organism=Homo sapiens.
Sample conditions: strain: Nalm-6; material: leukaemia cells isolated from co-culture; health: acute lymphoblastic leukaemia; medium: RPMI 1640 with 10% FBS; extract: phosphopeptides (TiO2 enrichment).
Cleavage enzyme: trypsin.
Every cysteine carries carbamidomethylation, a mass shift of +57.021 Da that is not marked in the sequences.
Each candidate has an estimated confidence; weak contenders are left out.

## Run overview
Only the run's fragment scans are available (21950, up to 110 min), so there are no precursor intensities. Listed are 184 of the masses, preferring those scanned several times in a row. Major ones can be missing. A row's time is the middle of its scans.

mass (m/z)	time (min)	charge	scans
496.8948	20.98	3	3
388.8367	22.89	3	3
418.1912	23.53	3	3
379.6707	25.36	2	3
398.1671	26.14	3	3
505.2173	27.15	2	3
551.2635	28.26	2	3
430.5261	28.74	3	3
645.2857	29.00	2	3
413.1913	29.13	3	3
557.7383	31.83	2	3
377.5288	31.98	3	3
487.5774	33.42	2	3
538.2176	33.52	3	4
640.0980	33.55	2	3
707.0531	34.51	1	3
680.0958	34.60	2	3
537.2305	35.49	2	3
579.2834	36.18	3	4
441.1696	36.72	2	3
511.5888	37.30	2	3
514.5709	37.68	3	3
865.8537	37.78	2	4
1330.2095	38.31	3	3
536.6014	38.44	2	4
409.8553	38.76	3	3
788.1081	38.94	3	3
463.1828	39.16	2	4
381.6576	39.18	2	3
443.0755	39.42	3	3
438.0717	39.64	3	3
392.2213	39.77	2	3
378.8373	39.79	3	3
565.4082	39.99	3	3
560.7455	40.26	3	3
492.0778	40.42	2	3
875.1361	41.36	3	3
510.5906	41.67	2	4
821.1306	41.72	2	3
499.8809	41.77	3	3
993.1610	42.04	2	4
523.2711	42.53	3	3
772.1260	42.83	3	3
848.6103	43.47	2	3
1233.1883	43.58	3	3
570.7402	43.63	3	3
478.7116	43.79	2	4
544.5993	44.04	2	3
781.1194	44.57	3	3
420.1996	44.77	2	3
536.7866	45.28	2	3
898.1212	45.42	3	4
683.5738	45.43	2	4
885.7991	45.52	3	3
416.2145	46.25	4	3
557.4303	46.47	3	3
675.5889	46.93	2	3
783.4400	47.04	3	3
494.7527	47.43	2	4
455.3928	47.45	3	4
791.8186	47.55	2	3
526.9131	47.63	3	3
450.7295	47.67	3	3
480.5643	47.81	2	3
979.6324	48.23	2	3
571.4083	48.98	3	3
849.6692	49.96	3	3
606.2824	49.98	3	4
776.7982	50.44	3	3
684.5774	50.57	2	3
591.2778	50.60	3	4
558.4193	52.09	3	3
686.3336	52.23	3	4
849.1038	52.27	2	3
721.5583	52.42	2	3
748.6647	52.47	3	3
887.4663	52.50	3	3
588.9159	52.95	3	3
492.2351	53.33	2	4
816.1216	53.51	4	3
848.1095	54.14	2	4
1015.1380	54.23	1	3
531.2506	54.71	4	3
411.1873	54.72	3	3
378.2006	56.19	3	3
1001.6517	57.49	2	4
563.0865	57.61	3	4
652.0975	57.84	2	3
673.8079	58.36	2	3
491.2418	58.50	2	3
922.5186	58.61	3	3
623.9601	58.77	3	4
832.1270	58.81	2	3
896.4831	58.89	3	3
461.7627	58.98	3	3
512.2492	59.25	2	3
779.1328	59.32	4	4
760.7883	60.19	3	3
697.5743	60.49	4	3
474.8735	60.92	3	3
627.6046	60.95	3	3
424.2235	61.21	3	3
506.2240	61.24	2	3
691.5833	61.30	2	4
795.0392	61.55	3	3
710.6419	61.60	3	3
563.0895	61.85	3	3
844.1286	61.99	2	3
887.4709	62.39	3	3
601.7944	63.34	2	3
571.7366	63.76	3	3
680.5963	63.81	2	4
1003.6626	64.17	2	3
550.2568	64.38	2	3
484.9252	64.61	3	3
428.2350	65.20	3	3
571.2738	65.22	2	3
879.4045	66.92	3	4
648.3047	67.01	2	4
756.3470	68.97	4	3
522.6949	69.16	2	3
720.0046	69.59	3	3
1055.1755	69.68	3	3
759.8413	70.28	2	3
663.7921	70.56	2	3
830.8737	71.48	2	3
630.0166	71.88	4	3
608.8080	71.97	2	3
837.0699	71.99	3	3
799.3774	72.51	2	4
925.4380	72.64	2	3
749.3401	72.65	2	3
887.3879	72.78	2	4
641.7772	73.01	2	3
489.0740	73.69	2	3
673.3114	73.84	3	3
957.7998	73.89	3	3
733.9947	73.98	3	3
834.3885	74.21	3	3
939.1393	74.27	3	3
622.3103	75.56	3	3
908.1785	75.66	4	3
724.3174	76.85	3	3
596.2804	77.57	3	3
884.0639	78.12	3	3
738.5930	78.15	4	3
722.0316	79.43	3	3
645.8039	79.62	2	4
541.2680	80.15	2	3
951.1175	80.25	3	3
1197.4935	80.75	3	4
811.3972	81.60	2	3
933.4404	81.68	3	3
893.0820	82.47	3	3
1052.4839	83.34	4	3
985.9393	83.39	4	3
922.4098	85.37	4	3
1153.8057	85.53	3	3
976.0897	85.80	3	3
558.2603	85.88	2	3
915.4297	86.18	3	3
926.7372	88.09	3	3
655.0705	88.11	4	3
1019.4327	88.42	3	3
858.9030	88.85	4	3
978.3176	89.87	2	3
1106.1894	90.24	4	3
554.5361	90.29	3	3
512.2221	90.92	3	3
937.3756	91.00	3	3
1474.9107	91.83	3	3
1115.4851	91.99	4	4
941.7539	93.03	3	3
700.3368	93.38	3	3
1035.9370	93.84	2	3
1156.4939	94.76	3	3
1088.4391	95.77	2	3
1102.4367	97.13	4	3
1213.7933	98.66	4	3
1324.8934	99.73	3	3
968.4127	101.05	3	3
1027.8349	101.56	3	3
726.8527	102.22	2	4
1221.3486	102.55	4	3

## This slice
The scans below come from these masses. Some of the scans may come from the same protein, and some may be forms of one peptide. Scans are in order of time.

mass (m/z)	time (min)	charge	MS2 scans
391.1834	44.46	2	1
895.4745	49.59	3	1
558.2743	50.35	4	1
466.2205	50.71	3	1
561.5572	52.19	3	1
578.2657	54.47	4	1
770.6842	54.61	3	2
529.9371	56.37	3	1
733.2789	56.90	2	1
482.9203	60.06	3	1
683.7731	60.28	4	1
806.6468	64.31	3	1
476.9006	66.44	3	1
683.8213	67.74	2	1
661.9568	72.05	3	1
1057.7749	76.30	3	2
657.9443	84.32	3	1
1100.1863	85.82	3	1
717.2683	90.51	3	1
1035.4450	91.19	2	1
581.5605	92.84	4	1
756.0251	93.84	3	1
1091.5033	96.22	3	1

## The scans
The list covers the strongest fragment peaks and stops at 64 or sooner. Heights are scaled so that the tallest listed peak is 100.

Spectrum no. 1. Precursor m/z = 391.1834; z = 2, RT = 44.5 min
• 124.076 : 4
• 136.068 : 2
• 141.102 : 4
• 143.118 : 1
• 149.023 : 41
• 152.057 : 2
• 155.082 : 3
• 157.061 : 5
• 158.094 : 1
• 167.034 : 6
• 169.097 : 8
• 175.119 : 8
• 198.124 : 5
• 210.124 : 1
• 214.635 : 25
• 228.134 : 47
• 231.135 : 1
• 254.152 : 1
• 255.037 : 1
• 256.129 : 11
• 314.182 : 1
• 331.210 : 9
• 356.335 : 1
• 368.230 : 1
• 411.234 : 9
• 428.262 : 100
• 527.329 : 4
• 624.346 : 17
Marked peaks:
m/z 175.119: y1 +R
m/z 331.210: y3 +GV
m/z 428.262: y4 +P
m/z 214.635: y4^2+
m/z 527.329: y5 +V
m/z 255.037: b2 +SS[Phospho]
m/z 158.094: y1-NH3
m/z 314.182: y3-NH3
m/z 411.234: y4-NH3
m/z 157.061: b2-H3PO4
m/z 256.129: b3-H3PO4
m/z 155.082: int(PG)
m/z 254.152: int(VPG)
Sequences that fit:
1. SS[Phospho]VPGVR - 45%
2. S[Phospho]SVPGVR - 35%
The site of the modification is ambiguous.

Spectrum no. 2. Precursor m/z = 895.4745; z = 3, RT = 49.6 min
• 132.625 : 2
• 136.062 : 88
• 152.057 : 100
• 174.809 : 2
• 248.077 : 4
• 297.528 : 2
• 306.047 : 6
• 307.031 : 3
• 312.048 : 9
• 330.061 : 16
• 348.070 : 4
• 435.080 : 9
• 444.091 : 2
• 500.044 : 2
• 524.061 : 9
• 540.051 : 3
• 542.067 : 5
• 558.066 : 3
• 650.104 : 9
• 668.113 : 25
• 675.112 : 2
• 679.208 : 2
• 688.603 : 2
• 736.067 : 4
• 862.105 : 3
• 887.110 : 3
Marked peaks: nothing assigned
Sequences that fit: no confident match

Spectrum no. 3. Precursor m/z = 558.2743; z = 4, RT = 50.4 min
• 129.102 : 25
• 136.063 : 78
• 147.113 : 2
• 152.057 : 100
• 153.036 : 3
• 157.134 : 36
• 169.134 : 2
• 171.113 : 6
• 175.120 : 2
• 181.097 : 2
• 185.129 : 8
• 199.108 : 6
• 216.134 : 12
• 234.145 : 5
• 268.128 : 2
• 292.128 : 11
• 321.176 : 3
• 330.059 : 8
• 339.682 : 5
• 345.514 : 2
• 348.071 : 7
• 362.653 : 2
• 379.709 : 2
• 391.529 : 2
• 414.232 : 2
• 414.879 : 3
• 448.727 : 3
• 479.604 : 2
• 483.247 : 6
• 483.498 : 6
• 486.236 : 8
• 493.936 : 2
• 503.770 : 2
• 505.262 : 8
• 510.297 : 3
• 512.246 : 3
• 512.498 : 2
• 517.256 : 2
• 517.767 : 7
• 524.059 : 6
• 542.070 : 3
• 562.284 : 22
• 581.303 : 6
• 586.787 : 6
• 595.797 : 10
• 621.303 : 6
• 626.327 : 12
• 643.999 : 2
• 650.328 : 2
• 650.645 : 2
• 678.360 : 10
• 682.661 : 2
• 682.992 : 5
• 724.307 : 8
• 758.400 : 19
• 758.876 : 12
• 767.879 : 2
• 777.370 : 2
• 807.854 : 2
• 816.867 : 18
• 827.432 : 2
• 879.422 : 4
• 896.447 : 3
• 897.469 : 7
Marked peaks:
m/z 147.113: y1 +K
m/z 234.145: y2 +S
m/z 321.176: y3 +S
m/z 505.262: y5 +PS
m/z 562.284: y6 +G
m/z 758.400: y8 +PV
m/z 379.709: y8^2+
m/z 816.867: y16^2+
m/z 682.661: y20^3+
m/z 512.246: y20^4+
m/z 185.129: b2 +AL
m/z 129.102: y1-H2O
m/z 216.134: y2-H2O
m/z 827.432: y9-H3PO4
m/z 626.327: y13-H3PO4^2+
m/z 767.879: y16-H3PO4^2+
m/z 807.854: y16-H2O^2+
m/z 157.134: a2
m/z 414.232: int(PTSK)
m/z 621.303: int(PEGSLH)
m/z 512.498: y20^4+ 13C
Sequences that fit:
1. ALPTSKPEGSLHSS[Phospho]PVGPSSSK - 65%
2. ALPTSKPEGSLHS[Phospho]SPVGPSSSK - 15%
3. ALPTSKPEGS[Phospho]LHSSPVGPSSSK - 10%
The site of the modification is ambiguous.

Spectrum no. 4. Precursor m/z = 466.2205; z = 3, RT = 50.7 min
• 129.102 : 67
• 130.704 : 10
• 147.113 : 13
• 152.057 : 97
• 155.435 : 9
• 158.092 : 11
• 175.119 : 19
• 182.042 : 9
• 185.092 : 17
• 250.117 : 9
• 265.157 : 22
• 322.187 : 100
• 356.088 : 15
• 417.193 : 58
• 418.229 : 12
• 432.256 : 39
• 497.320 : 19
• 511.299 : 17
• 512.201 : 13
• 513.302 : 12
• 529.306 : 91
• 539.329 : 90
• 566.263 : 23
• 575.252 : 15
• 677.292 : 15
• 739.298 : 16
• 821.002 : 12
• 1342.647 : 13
Marked peaks:
m/z 175.119: y1 +R
m/z 432.256: y4 +SLG
m/z 529.306: y5 +P
m/z 265.157: y5^2+
m/z 739.298: b6
m/z 158.092: y1-NH3
m/z 511.299: y5-H2O
Sequences that fit:
1. KSS[Phospho]LENEPSLGR - 55%
2. KS[Phospho]SLENEPSLGR - 30%
The site of the modification is ambiguous.

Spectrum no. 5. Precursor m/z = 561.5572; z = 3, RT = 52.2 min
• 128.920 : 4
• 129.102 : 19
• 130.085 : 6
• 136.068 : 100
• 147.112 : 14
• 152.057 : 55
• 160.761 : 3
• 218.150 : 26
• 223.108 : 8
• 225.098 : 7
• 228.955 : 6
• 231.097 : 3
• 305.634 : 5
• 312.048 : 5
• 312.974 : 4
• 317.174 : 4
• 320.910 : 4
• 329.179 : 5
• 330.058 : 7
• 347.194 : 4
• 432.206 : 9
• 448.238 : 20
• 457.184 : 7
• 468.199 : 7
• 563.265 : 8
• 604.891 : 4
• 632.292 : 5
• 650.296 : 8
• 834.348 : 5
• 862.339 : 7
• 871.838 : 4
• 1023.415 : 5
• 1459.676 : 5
Marked peaks:
m/z 147.112: y1 +K
m/z 218.150: y2 +A
m/z 347.194: y3 +E
m/z 448.238: y4 +T
m/z 563.265: y5 +D
m/z 650.296: y6 +S
m/z 129.102: y1-H2O
m/z 130.085: y1-NH3
m/z 329.179: y3-H2O
m/z 632.292: y6-H2O
m/z 834.348: y8-H3PO4
m/z 457.184: b4-H2O
m/z 468.199: b8-H3PO4^2+
m/z 223.108: a2
Sequences that fit:
1. YSHSYLS[Phospho]DSDTEAK - 70%
2. YSHS[Phospho]YLSDSDTEAK - 15%
3. YS[Phospho]HSYLSDSDTEAK - 10%
The site of the modification is ambiguous.

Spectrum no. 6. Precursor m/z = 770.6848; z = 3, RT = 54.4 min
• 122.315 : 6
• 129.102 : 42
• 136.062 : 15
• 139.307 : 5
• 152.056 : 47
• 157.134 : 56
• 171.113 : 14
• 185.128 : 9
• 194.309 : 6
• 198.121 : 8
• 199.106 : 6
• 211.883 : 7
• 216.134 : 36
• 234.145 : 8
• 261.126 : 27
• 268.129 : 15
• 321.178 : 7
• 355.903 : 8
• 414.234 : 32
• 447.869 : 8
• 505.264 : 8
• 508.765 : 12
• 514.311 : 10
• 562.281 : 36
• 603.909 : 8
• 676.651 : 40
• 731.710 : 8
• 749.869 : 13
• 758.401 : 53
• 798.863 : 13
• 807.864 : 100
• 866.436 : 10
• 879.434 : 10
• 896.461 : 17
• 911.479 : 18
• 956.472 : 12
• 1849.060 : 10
Marked peaks:
m/z 234.145: y2 +SK
m/z 321.178: y3 +S
m/z 505.264: y5 +PS
m/z 562.281: y6 +G
m/z 758.401: y8 +PV
m/z 185.128: b2 +AL
m/z 129.102: y1-H2O
m/z 216.134: y2-H2O
m/z 807.864: y16-H3PO4^2+
m/z 157.134: a2
m/z 171.113: int(PT-CO)
m/z 199.106: int(PT)
m/z 414.234: int(PTSK)
Sequences that fit:
1. ALPTSKPEGSLHS[Phospho]S[Phospho]PVGPSSSK - 60%
2. ALPTSKPEGS[Phospho]LHSS[Phospho]PVGPSSSK - 20%
3. ALPTSKPEGS[Phospho]LHS[Phospho]SPVGPSSSK - 5%
The site of the modification is ambiguous.

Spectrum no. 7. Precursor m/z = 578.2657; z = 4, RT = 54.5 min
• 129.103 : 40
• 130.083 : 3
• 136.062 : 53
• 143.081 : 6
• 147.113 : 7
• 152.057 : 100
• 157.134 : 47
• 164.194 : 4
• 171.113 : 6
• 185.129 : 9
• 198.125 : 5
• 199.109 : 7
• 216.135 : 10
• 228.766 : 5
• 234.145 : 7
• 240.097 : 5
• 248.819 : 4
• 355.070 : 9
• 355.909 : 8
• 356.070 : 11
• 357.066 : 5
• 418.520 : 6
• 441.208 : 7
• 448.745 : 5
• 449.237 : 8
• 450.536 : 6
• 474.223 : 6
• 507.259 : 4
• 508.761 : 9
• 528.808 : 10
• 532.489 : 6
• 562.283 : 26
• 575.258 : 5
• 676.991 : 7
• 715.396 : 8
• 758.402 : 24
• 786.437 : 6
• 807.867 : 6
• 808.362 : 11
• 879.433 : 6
Marked peaks:
m/z 147.113: y1 +K
m/z 234.145: y2 +S
m/z 562.283: y6
m/z 758.402: y8 +PV
m/z 575.258: y11^2+ +HSS[Phospho]
m/z 185.129: b2 +AL
m/z 129.103: y1-H2O
m/z 216.135: y2-H2O
m/z 807.867: y16-H3PO4^2+
m/z 157.134: a2
m/z 808.362: y16-H3PO4^2+ 13C
Sequences that fit:
1. ALPTSKPEGS[Phospho]LHSS[Phospho]PVGPSSSK - 30%
2. ALPTSKPEGSLHS[Phospho]S[Phospho]PVGPSSSK - 25%
3. ALPTS[Phospho]KPEGSLHSS[Phospho]PVGPSSSK - 10%
4. ALPT[Phospho]SKPEGSLHSS[Phospho]PVGPSSSK - 5%
The site of the modification is ambiguous.

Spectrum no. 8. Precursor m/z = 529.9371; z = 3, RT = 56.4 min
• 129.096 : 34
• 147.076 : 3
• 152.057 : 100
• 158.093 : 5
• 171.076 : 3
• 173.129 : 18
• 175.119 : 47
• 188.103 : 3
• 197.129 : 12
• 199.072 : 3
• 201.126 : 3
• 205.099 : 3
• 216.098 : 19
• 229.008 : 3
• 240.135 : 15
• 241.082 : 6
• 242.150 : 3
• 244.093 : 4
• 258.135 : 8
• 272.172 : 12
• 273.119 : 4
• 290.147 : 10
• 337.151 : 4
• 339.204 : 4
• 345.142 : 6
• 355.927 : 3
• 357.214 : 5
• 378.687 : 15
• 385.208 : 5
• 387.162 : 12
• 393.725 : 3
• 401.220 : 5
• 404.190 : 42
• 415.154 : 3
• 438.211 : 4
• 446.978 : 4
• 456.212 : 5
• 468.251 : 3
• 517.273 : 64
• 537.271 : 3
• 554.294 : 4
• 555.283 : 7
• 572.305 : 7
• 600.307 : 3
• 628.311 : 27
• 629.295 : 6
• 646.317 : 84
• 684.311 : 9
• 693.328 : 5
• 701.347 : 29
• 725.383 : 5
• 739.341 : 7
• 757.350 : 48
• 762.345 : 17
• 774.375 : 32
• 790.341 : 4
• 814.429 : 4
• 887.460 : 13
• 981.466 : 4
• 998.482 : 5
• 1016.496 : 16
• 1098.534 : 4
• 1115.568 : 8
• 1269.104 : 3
Marked peaks:
m/z 175.119: y1 +R
m/z 290.147: y2 +D
m/z 404.190: y3 +N
m/z 517.273: y4 +L
m/z 646.317: y5 +E
m/z 774.375: y6 +Q
m/z 887.460: y7 +L
m/z 1016.496: y8 +E
m/z 1115.568: y9 +V
m/z 216.098: b2 +TN
m/z 345.142: b3 +E
m/z 572.305: b5 +KV
m/z 701.347: b6 +E
m/z 814.429: b7 +L
m/z 158.093: y1-NH3
m/z 273.119: y2-NH3
m/z 387.162: y3-NH3
m/z 628.311: y5-H2O
m/z 629.295: y5-NH3
m/z 757.350: y6-NH3
m/z 378.687: y6-H2O^2+
m/z 199.072: b2-NH3
m/z 456.212: b4-NH3
m/z 554.294: b5-H2O
m/z 555.283: b5-NH3
m/z 188.103: a2
m/z 242.150: int(LQ)
m/z 244.093: int(NE)
m/z 339.204: int(EKV-H2O)
m/z 357.214: int(EKV)
Sequences that fit:
1. TNEKVELQELNDR - 99%

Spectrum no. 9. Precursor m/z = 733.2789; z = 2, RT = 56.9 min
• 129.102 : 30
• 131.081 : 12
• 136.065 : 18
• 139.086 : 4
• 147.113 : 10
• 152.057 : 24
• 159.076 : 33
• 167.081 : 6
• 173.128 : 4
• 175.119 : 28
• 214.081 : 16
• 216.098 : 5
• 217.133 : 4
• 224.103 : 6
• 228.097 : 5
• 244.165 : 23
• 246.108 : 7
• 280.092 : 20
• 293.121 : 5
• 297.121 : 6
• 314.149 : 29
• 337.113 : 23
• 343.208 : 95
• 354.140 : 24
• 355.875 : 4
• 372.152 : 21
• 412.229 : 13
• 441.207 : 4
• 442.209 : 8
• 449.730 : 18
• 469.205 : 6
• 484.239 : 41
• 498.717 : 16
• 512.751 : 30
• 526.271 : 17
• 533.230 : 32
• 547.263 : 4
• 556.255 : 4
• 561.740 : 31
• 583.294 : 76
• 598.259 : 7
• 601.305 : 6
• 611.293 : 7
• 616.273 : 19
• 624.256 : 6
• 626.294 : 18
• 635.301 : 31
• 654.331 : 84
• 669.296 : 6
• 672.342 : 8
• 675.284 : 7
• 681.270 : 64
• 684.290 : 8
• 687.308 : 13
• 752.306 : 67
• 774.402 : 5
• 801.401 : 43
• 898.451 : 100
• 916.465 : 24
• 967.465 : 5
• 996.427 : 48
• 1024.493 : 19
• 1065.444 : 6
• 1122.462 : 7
Marked peaks:
m/z 175.119: y1 +R
m/z 343.208: y3 +PA
m/z 681.270: y6 +GNS[Phospho]
m/z 752.306: y7 +A
m/z 996.427: y9 +PF
m/z 498.717: y9^2+
m/z 159.076: b2 +TG
m/z 246.108: b3 +S
m/z 412.229: y4-H3PO4
m/z 526.271: y5-H3PO4
m/z 583.294: y6-H3PO4
m/z 654.331: y7-H3PO4
m/z 801.401: y8-H3PO4
m/z 898.451: y9-H3PO4
m/z 449.730: y9-H3PO4^2+
m/z 1065.444: y10-H3PO4
m/z 533.230: y10-H3PO4^2+
m/z 1122.462: y11-H3PO4
m/z 561.740: y11-H3PO4^2+
m/z 228.097: b3-H2O
m/z 372.152: b5-H3PO4
m/z 469.205: b6-H3PO4
m/z 616.273: b7-H3PO4
m/z 687.308: b8-H3PO4
m/z 131.081: a2
m/z 684.290: prec-H3PO4^2+
Sequences that fit:
1. TGSGS[Phospho]PFAGNS[Phospho]PAR - 99%

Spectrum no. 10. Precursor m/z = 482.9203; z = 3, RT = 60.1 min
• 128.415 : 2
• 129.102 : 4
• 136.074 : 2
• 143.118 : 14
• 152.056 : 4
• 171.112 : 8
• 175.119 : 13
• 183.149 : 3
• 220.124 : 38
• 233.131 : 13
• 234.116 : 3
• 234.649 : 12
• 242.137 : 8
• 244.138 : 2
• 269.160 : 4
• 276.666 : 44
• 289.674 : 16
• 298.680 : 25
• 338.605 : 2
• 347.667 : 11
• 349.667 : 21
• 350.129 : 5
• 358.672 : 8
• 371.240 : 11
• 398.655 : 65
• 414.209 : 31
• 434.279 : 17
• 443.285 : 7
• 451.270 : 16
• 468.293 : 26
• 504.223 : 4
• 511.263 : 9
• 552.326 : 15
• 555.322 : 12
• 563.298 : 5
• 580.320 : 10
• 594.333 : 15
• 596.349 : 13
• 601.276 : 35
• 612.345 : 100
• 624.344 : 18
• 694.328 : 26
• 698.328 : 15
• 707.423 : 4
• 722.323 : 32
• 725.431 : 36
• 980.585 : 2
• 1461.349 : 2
Marked peaks:
m/z 175.119: y1 +R
m/z 371.240: y3 +PV
m/z 468.293: y4 +P
m/z 234.649: y4^2+
m/z 555.322: y5 +S
m/z 612.345: y6 +G
m/z 725.431: y7 +I
m/z 244.138: b2 +RS
m/z 722.323: b6
m/z 451.270: y4-NH3
m/z 269.160: y5-H2O^2+
m/z 594.333: y6-H2O
m/z 707.423: y7-H2O
m/z 414.209: b4-H3PO4
m/z 511.263: b5-H3PO4
m/z 624.344: b6-H3PO4
m/z 694.328: a6
m/z 143.118: int(IG-CO)
m/z 171.112: int(IG)
Sequences that fit:
1. RSTS[Phospho]PIIGSPPVR - 75%
2. RST[Phospho]SPIIGSPPVR - 20%
The site of the modification is ambiguous.

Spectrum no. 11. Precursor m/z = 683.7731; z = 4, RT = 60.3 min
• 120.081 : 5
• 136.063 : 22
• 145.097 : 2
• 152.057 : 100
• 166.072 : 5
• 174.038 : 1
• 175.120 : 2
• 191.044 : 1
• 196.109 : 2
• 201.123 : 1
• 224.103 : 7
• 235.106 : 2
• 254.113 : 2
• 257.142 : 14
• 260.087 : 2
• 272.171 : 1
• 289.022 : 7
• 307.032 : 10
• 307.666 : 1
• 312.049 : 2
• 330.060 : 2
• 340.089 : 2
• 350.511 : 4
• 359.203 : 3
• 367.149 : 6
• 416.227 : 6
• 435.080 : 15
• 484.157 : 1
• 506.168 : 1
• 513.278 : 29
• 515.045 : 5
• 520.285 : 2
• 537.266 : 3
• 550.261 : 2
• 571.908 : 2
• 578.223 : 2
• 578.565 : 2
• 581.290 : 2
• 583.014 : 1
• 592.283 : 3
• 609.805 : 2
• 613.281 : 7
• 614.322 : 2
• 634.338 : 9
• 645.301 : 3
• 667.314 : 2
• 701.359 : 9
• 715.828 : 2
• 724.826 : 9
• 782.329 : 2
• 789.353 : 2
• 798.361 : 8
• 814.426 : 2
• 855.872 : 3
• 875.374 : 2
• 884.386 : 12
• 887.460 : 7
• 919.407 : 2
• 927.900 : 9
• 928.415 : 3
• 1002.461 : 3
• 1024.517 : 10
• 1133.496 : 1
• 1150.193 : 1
Marked peaks:
m/z 175.120: y1 +R
m/z 359.203: y3 +PS
m/z 416.227: y4 +G
m/z 513.278: y5 +P
m/z 257.142: y5^2+
m/z 614.322: y6 +T
m/z 307.666: y6^2+
m/z 701.359: y7 +S
m/z 887.460: y9 +SV
m/z 1024.517: y10 +H
m/z 581.290: y11^2+ +H
m/z 609.805: y12^2+ +G
m/z 667.314: y13^2+ +D
m/z 724.826: y14^2+ +D
m/z 798.361: y15^2+ +F
m/z 855.872: y16^2+ +D
m/z 884.386: y17^2+ +G
m/z 927.900: y18^2+ +S
m/z 340.089: b3 +ATS[Phospho]
m/z 715.828: y14-H2O^2+
m/z 789.353: y15-H2O^2+
m/z 875.374: y17-H2O^2+
m/z 506.168: b5-H3PO4
m/z 145.097: a2
m/z 260.087: int(SGD)
m/z 120.081: imm F
Sequences that fit:
1. ATS[Phospho]PS[Phospho]SSVSGDFDDGHHSVSTPGPSR with an M+1 precursor - 35%
2. ATS[Phospho]PSS[Phospho]SVSGDFDDGHHSVSTPGPSR with an M+1 precursor - 20%
3. ATS[Phospho]PSSS[Phospho]VSGDFDDGHHSVSTPGPSR with an M+1 precursor - 20%
4. AT[Phospho]SPS[Phospho]SSVSGDFDDGHHSVSTPGPSR with an M+1 precursor - 10%
The site of the modification is ambiguous.

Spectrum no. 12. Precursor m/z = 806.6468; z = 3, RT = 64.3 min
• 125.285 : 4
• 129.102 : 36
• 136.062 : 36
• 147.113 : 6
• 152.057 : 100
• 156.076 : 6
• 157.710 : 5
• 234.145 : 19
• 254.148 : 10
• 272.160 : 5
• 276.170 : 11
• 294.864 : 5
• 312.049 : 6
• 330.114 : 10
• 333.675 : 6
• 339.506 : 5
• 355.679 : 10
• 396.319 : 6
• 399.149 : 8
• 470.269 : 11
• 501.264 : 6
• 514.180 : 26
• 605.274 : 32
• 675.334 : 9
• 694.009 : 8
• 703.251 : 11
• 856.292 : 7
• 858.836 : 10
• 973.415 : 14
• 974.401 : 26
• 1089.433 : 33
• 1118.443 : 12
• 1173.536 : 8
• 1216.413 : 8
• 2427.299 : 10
Marked peaks:
m/z 147.113: y1 +K
m/z 234.145: y2 +S
m/z 470.269: y4 +HV
m/z 974.401: y8
m/z 1089.433: y9 +D
m/z 276.170: b2 +KF
m/z 703.251: b5 +S[Phospho]ME
m/z 1216.413: b10
m/z 129.102: y1-H2O
m/z 605.274: b5-H3PO4
m/z 1118.443: b10-H3PO4
m/z 399.149: int(EPGD)
m/z 514.180: int(PGDED)
Sequences that fit:
1. KFS[Phospho]MEPGDEDLDCDNDHVSK - 90%

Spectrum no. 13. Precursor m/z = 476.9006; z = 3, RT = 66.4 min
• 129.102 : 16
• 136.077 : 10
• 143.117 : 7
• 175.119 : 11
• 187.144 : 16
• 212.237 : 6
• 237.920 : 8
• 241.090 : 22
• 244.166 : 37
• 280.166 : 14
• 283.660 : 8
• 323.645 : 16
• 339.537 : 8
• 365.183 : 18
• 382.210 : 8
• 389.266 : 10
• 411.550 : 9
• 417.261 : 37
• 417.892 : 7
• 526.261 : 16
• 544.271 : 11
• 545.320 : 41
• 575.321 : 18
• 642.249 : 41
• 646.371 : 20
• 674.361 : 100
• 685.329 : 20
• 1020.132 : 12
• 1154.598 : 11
Marked peaks:
m/z 244.166: y2 +PK
m/z 642.249: y6
m/z 417.261: b3 +RFI
m/z 545.320: b4 +Q
m/z 674.361: b5 +E
m/z 129.102: y1-H2O
m/z 241.090: y4-NH3^2+
m/z 544.271: y6-H3PO4
m/z 389.266: a3
m/z 646.371: a5
Sequences that fit:
1. RFIQELSGSS[Phospho]PK - 70%
2. RFIQELSGS[Phospho]SPK - 10%
3. RFIQELS[Phospho]GSSPK - 10%
The site of the modification is ambiguous.

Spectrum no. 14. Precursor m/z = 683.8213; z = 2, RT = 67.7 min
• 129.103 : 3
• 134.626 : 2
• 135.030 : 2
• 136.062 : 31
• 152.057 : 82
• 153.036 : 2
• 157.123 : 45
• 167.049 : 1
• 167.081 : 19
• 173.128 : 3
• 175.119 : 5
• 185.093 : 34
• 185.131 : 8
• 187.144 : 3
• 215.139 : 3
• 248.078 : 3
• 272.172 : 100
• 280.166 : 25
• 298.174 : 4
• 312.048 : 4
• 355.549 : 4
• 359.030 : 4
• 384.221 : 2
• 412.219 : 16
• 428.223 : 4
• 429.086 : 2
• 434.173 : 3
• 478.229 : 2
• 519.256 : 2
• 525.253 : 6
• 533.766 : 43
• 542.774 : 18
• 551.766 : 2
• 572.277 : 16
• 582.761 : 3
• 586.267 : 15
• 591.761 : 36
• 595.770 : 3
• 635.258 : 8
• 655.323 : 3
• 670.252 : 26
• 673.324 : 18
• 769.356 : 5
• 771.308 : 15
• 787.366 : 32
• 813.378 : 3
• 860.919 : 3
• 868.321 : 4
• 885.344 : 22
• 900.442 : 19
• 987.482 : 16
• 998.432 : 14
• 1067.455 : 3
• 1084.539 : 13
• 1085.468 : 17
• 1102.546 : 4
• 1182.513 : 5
Marked peaks:
m/z 175.119: y1 +R
m/z 272.172: y2 +P
m/z 670.252: y6
m/z 771.308: y7 +T
m/z 885.344: y8 +N
m/z 998.432: y9 +L
m/z 1085.468: y10 +S
m/z 1182.513: y11 +P
m/z 591.761: y11^2+
m/z 185.131: b2 +AL
m/z 428.223: y4-H3PO4
m/z 572.277: y6-H3PO4
m/z 673.324: y7-H3PO4
m/z 787.366: y8-H3PO4
m/z 868.321: y8-NH3
m/z 434.173: y8-H2O^2+
m/z 900.442: y9-H3PO4
m/z 987.482: y10-H3PO4
m/z 1067.455: y10-H2O
m/z 1084.539: y11-H3PO4
m/z 542.774: y11-H3PO4^2+
m/z 582.761: y11-H2O^2+
m/z 167.081: int(PS-H2O)
m/z 185.093: int(PS)
m/z 280.166: int(LPS-H2O)
m/z 298.174: int(LPS)
m/z 412.219: int(PSLN)
Sequences that fit:
1. ALPSLNTGSSS[Phospho]PR - 90%
2. ALPSLNTGSS[Phospho]SPR - 10%
The site of the modification is ambiguous.

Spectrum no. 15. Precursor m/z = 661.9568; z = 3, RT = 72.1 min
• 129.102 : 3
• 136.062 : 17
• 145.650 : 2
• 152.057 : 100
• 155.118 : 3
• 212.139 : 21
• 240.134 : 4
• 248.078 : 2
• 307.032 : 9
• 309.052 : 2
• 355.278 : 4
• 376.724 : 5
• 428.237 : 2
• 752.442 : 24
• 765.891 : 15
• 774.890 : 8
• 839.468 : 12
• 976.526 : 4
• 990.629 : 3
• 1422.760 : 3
Marked peaks:
m/z 752.442: y7
m/z 376.724: y7^2+
m/z 839.468: y8 +S
m/z 976.526: y9 +H
m/z 774.890: y15-H3PO4^2+
m/z 240.134: b3-H3PO4
Sequences that fit:
1. GS[Phospho]ISS[Phospho]TSEVHSPPNVGLR - 20%
2. GS[Phospho]ISSTS[Phospho]EVHSPPNVGLR - 15%
3. GS[Phospho]IS[Phospho]STSEVHSPPNVGLR - 15%
4. GS[Phospho]ISST[Phospho]SEVHSPPNVGLR - 10%
The site of the modification is ambiguous.

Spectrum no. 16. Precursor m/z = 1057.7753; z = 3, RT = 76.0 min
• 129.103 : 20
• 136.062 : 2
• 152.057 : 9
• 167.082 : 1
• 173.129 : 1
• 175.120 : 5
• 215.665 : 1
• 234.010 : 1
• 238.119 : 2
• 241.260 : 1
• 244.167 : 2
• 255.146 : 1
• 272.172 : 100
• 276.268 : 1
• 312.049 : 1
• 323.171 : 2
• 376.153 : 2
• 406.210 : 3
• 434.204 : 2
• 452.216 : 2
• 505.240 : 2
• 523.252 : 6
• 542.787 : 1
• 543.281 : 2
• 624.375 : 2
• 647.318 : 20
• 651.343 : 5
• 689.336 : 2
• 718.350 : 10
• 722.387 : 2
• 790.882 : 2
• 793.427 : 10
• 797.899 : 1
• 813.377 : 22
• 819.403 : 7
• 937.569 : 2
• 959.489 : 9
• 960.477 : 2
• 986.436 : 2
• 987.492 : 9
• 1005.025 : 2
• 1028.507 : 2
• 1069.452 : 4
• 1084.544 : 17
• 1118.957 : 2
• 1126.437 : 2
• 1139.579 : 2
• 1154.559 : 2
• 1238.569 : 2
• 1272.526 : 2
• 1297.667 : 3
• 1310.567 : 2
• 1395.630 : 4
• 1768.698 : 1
Marked peaks:
m/z 175.120: y1 +R
m/z 272.172: y2 +P
m/z 647.318: y5 +PYD
m/z 718.350: y6 +A
m/z 819.403: y7 +T
m/z 987.492: y9 +PA
m/z 1084.544: y10 +P
m/z 722.387: b8
m/z 793.427: b9 +A
m/z 255.146: y2-NH3
m/z 959.489: b11-H3PO4
m/z 1395.630: b15-H3PO4
m/z 323.171: int(PGPA)
m/z 376.153: int(PYD)
m/z 452.216: int(PGPAE)
m/z 523.252: int(PGPAEA)
Sequences that fit:
1. AAKPGPAEAPS[Phospho]PTAS[Phospho]PSGDAS[Phospho]PPATAPYDPR - 60%
2. AAKPGPAEAPS[Phospho]PTAS[Phospho]PS[Phospho]GDASPPATAPYDPR - 10%
3. AAKPGPAEAPS[Phospho]PT[Phospho]ASPSGDAS[Phospho]PPATAPYDPR - 5%
The site of the modification is ambiguous.

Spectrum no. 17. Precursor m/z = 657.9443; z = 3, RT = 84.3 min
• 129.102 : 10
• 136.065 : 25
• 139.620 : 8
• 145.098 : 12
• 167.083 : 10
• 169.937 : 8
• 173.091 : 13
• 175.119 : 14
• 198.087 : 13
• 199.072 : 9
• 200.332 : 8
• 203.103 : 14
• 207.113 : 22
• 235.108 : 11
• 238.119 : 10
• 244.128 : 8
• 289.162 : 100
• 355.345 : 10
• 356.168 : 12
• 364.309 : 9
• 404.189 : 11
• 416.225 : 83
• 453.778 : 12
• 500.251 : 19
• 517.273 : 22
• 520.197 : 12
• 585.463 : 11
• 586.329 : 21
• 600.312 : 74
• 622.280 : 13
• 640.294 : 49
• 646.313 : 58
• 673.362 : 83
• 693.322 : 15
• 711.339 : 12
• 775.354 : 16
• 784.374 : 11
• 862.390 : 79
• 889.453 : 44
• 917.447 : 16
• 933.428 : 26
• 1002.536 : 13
Marked peaks:
m/z 175.119: y1 +R
m/z 289.162: y2 +N
m/z 404.189: y3 +D
m/z 517.273: y4 +L
m/z 646.313: y5 +E
m/z 775.354: y6 +E
m/z 862.390: y7 +S
m/z 933.428: y8 +A
m/z 500.251: y4-NH3
m/z 640.294: b7-H3PO4
m/z 244.128: int(ATA)
Sequences that fit:
1. T[Phospho]ESPATAAETASEELDNR - 45%
2. TES[Phospho]PATAAETASEELDNR - 40%
3. TESPAT[Phospho]AAETASEELDNR - 10%
The site of the modification is ambiguous.

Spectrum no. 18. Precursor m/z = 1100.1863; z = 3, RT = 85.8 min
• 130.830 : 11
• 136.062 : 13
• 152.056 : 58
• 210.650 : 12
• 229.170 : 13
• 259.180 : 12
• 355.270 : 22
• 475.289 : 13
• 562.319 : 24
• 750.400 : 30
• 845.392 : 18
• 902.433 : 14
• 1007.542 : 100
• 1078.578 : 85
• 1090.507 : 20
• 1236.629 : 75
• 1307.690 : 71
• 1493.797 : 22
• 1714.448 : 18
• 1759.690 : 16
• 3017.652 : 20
Marked peaks:
m/z 475.289: y4
m/z 562.319: y5 +S
m/z 750.400: y7 +TS
m/z 1007.542: y10 +GSI
m/z 1078.578: y11 +A
m/z 1236.629: y13 +SA
m/z 1307.690: y14 +A
m/z 1493.797: y16 +SV
Sequences that fit:
1. NQENVSHLSVSSAS[Phospho]PTSSVASAAGSITSSSLQK - 40%
2. NQENVSHLS[Phospho]VSSASPTSSVASAAGSITSSSLQK - 10%
3. NQENVS[Phospho]HLSVSSASPTSSVASAAGSITSSSLQK - 10%
4. NQENVSHLSVS[Phospho]SASPTSSVASAAGSITSSSLQK - 10%
The site of the modification is ambiguous.

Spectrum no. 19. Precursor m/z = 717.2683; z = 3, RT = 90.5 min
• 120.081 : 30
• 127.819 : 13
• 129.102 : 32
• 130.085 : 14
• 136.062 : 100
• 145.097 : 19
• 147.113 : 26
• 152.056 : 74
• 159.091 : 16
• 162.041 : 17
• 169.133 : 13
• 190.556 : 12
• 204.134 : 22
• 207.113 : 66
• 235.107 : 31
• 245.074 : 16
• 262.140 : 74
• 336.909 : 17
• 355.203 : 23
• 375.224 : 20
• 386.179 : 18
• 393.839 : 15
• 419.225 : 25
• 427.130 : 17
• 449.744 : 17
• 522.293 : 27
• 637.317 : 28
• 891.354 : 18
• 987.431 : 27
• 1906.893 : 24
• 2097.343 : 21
Marked peaks:
m/z 147.113: y1 +K
m/z 262.140: y2 +D
m/z 375.224: y3 +L
m/z 522.293: y4 +F
m/z 637.317: y5 +D
m/z 129.102: y1-H2O
m/z 130.085: y1-NH3
m/z 386.179: b8-H3PO4^2+
m/z 145.097: a2
m/z 120.081: imm F
Sequences that fit:
1. ATS[Phospho]SHFSASEES[Phospho]MDFLDK with an M+1 precursor - 15%
2. ATSS[Phospho]HFSASEES[Phospho]MDFLDK with an M+1 precursor - 10%
3. AT[Phospho]SSHFSASEES[Phospho]MDFLDK with an M+1 precursor - 10%
4. ATSSHFS[Phospho]ASEES[Phospho]MDFLDK with an M+1 precursor - 10%
The site of the modification is ambiguous.

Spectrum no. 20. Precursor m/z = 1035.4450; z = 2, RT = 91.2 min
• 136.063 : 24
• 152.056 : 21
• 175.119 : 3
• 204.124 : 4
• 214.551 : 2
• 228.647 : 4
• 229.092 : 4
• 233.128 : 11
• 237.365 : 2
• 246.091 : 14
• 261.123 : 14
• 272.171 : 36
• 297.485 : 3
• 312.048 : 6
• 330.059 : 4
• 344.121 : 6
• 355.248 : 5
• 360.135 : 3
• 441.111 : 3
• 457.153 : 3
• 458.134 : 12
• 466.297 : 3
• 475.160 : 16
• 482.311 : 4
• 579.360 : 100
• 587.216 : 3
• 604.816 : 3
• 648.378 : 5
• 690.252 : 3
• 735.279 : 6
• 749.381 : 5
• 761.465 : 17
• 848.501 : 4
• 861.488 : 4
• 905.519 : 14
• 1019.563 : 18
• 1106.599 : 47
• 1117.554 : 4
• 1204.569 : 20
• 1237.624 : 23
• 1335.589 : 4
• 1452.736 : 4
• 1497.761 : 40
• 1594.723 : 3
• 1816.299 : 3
Marked peaks:
m/z 175.119: y1 +R
m/z 735.279: y5
m/z 1204.569: y9
m/z 1335.589: b10
m/z 1237.624: b10-H3PO4
Sequences that fit:
1. KFES[Phospho]MYVEKLY[Phospho]GPYR - 30%
2. KFESMY[Phospho]VEKLY[Phospho]GPYR - 20%
3. KFES[Phospho]MYVEKLYGPY[Phospho]R - 5%
The site of the modification is ambiguous.

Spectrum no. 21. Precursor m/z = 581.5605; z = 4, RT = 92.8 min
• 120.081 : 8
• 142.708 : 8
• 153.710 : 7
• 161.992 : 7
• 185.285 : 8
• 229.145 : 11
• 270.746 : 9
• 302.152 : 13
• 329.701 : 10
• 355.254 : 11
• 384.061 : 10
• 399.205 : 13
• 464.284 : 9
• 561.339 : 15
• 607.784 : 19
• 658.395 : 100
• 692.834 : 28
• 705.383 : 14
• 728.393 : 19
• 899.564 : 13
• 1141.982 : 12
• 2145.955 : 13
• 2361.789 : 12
Marked peaks:
m/z 464.284: y4
m/z 561.339: y5 +P
m/z 658.395: y6 +P
m/z 329.701: y6^2+
m/z 607.784: b10^2+
m/z 692.834: b12^2+ +IG
m/z 302.152: int(PGF)
m/z 399.205: int(PPGF)
m/z 120.081: imm F
Sequences that fit:
1. KQDDS[Phospho]PPRPIIGPALPPGFIK - 90%

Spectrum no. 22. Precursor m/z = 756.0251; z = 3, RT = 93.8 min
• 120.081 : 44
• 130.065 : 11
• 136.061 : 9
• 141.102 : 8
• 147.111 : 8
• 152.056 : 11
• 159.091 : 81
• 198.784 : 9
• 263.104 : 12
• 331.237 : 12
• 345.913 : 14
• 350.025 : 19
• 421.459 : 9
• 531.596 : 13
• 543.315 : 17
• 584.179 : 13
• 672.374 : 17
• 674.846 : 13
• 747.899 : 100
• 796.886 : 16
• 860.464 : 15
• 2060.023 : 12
Marked peaks:
m/z 147.111: y1 +K
m/z 331.237: y3 +LA
m/z 543.315: y5 +PD
m/z 796.886: y14^2+
m/z 263.104: b2 +FD
m/z 747.899: y14-H3PO4^2+
m/z 860.464: y17-H3PO4^2+
m/z 672.374: int(PPTTFK)
m/z 120.081: imm F
m/z 159.091: imm W
Sequences that fit:
1. FDWGPAPPTTFKPNS[Phospho]PDLAK - 80%
2. FDWGPAPPTT[Phospho]FKPNSPDLAK - 5%
The site of the modification is ambiguous.

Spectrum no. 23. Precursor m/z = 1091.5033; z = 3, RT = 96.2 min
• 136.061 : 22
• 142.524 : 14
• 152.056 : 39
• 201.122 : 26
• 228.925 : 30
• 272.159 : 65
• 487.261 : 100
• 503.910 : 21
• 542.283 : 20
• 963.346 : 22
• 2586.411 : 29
Marked peaks:
m/z 487.261: y5
m/z 201.122: b2 +TV
m/z 272.159: b3 +A
Sequences that fit:
1. TVAISDAAQLPHDYCTT[Phospho]PGGTLFSTTPGGTR - 10%
2. TVAISDAAQLPHDYCTTPGGTLFSTT[Phospho]PGGTR - 10%
3. TVAISDAAQLPHDYCTTPGGTLFS[Phospho]TTPGGTR - 10%
4. TVAISDAAQLPHDY[Phospho]CTTPGGTLFSTTPGGTR - 10%
The site of the modification is ambiguous.

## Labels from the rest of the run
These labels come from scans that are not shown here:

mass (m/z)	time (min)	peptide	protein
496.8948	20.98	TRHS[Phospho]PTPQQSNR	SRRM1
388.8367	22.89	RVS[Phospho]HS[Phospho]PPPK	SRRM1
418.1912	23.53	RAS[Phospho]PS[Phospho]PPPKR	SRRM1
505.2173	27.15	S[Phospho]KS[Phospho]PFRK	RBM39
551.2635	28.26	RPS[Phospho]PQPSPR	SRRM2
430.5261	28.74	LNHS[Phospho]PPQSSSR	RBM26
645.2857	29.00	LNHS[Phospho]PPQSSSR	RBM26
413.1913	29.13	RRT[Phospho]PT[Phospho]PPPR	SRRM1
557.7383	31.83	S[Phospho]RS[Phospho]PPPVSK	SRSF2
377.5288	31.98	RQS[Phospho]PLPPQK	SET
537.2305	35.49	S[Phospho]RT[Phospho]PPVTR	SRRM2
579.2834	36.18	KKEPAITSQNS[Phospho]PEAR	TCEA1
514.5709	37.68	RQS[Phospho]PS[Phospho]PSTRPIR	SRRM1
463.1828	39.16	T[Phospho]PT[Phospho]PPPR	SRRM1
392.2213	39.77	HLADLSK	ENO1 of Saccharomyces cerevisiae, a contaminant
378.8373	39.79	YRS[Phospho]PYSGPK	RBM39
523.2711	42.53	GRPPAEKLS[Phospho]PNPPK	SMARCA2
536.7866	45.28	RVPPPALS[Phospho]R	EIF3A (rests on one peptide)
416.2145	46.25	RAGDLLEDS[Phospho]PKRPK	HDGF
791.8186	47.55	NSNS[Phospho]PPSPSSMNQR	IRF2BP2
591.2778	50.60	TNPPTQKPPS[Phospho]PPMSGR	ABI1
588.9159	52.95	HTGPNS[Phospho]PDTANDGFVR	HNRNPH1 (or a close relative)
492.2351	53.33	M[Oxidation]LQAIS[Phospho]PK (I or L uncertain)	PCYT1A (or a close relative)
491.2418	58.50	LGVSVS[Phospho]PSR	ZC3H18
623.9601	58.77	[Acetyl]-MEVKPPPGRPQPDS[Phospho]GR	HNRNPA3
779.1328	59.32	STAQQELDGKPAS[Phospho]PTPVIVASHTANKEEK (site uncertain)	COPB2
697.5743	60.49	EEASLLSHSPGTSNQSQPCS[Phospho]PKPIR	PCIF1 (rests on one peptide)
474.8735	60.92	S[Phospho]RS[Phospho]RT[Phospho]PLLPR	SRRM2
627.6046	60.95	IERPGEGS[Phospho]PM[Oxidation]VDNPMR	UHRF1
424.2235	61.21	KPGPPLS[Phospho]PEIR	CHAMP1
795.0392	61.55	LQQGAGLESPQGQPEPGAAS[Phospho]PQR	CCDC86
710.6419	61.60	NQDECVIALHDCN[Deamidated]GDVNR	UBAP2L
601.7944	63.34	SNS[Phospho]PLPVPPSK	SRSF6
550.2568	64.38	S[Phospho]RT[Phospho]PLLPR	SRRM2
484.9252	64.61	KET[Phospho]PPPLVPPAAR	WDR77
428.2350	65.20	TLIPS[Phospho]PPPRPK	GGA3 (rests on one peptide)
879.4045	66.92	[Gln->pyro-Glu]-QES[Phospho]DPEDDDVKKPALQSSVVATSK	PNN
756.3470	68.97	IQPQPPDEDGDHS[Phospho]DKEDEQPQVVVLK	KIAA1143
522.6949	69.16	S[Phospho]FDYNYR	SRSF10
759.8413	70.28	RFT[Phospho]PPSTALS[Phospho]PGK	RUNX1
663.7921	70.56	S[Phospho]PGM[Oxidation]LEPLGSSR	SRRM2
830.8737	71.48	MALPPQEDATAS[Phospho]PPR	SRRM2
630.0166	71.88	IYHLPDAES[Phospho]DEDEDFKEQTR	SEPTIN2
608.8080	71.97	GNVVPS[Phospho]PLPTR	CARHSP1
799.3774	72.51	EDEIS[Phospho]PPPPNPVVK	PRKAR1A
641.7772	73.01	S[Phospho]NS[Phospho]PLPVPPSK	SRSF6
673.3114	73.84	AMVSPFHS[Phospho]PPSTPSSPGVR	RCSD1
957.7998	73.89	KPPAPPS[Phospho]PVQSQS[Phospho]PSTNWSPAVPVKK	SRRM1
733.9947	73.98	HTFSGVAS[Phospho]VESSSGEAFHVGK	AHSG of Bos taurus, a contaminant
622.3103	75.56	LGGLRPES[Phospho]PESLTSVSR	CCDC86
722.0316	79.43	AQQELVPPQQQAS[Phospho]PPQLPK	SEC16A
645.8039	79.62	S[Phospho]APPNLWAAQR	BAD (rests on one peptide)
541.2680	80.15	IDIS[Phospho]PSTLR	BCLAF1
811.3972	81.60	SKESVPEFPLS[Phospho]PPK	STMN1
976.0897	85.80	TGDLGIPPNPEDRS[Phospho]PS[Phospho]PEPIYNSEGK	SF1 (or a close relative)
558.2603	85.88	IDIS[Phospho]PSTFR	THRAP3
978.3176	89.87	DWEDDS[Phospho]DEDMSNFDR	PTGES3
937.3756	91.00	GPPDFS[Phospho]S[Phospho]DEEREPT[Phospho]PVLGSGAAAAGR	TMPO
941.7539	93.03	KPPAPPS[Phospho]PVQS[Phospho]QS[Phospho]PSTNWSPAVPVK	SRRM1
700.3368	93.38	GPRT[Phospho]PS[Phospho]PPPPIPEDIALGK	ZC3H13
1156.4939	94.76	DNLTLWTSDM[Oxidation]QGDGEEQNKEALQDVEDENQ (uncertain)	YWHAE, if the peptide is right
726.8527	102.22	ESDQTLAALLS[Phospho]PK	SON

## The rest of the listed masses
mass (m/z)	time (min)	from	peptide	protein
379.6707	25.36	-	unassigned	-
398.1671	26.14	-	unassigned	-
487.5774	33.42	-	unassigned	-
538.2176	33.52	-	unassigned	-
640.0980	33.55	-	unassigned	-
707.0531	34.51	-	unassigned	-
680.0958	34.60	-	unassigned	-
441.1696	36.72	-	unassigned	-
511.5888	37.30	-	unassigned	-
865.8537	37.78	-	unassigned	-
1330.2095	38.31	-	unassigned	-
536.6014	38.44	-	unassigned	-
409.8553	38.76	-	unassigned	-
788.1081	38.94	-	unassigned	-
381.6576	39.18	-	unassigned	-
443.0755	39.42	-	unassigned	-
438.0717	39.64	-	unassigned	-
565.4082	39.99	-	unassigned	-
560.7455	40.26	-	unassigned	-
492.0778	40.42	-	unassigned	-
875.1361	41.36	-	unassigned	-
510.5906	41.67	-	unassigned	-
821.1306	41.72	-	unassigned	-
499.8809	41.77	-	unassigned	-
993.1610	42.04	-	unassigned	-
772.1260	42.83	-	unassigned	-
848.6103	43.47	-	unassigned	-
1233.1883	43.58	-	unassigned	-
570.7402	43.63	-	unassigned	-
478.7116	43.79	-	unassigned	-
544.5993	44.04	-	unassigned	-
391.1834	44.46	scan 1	SS[Phospho]VPGVR (only a guess)	VIM, if the peptide is right
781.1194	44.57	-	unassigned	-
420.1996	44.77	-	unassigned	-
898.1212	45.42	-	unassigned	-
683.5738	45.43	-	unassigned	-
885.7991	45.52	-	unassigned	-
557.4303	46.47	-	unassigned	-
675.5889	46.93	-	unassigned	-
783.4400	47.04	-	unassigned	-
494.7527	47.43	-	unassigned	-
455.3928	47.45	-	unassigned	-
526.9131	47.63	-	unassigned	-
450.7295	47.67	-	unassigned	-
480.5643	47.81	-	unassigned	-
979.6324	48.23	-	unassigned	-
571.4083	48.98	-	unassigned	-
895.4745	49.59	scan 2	unassigned	-
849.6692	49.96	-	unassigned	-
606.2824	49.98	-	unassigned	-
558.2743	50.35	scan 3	ALPTSKPEGSLHSS[Phospho]PVGPSSSK (site uncertain)	ZC3H4
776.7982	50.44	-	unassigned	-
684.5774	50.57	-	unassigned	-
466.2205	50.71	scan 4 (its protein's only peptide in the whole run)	KSS[Phospho]LENEPSLGR (site uncertain)	ESCO2 (rests on one peptide)
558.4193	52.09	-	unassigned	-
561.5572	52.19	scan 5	YSHSYLS[Phospho]DSDTEAK (site uncertain)	MYO18A
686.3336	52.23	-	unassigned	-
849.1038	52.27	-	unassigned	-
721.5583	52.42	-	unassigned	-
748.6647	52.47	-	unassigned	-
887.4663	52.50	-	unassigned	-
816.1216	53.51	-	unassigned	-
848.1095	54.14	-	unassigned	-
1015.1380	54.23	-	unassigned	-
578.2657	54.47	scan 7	ALPTSKPEGS[Phospho]LHSS[Phospho]PVGPSSSK (only a guess)	ZC3H4, if the peptide is right
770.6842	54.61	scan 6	ALPTSKPEGSLHS[Phospho]S[Phospho]PVGPSSSK (site uncertain)	ZC3H4
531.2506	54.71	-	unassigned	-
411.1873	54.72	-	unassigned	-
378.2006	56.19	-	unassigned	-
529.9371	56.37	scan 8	TNEKVELQELNDR	VIM (or a close relative)
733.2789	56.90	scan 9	TGSGS[Phospho]PFAGNS[Phospho]PAR	ZC3H4
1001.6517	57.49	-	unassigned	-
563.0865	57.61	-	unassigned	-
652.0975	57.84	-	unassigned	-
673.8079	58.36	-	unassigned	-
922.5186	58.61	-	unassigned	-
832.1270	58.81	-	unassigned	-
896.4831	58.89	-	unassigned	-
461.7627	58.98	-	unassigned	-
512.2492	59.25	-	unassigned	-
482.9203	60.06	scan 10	RSTS[Phospho]PIIGSPPVR (site uncertain)	PATL1
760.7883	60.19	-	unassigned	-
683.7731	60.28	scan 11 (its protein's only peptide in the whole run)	ATS[Phospho]PS[Phospho]SSVSGDFDDGHHSVSTPGPSR with an M+1 precursor (only a guess)	PBRM1, if the peptide is right (rests on one peptide)
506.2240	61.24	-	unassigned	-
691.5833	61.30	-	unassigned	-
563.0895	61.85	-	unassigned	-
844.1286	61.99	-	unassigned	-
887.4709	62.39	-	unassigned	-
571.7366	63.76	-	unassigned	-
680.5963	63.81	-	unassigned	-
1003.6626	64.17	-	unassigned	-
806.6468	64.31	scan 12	KFS[Phospho]MEPGDEDLDCDNDHVSK	VGLL4
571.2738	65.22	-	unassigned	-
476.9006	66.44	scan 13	RFIQELSGSS[Phospho]PK (site uncertain)	TFAP4
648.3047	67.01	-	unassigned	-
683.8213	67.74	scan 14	ALPSLNTGSSS[Phospho]PR (site uncertain)	TRAFD1
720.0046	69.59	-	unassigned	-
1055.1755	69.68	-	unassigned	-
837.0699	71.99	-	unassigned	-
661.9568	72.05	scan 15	GS[Phospho]ISS[Phospho]TSEVHSPPNVGLR (only a guess)	PHIP, if the peptide is right
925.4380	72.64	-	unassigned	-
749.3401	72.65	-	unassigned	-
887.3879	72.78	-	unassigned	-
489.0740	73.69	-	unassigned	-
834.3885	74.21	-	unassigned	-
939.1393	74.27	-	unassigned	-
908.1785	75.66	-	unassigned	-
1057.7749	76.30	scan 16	AAKPGPAEAPS[Phospho]PTAS[Phospho]PSGDAS[Phospho]PPATAPYDPR (uncertain)	ZC3H4, if the peptide is right
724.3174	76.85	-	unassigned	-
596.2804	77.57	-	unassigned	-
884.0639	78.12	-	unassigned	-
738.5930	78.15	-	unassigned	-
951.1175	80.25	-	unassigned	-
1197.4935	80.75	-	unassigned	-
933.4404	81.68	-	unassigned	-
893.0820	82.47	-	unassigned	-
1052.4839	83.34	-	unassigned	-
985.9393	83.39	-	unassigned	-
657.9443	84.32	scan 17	T[Phospho]ESPATAAETASEELDNR (site uncertain)	SMC4
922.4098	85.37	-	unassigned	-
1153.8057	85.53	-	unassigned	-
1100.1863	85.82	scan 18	NQENVSHLSVSSAS[Phospho]PTSSVASAAGSITSSSLQK (only a guess)	MLLT10, if the peptide is right
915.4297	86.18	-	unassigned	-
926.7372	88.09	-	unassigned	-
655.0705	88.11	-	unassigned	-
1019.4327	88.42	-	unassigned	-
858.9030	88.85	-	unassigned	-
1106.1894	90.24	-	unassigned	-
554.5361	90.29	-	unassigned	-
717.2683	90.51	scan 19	ATS[Phospho]SHFSASEES[Phospho]MDFLDK with an M+1 precursor (only a guess)	ZMYND8, if the peptide is right
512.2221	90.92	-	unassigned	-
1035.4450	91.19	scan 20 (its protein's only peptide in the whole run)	KFES[Phospho]MYVEKLY[Phospho]GPYR (only a guess)	ABCB4, if the peptide is right (rests on one peptide)
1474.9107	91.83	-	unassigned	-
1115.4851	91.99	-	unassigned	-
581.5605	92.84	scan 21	KQDDS[Phospho]PPRPIIGPALPPGFIK	GPALPP1
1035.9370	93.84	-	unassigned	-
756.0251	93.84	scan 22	FDWGPAPPTTFKPNS[Phospho]PDLAK (site uncertain)	PCDH9
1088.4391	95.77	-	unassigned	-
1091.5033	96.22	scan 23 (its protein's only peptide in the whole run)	TVAISDAAQLPHDYCTT[Phospho]PGGTLFSTTPGGTR (only a guess)	EIF4EBP2, if the peptide is right (rests on one peptide)
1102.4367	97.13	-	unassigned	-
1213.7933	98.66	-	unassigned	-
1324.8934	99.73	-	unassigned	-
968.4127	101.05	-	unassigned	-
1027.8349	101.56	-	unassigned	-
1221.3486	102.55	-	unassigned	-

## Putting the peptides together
- Scans 3, 6 and 9: 2 peptides of Zinc finger CCCH domain-containing protein 4 (ZC3H4, Q9UPT8). These scans cover residues 895-916 and 1265-1278 of its 1303 residues. Scans 7 and 16 may belong here too.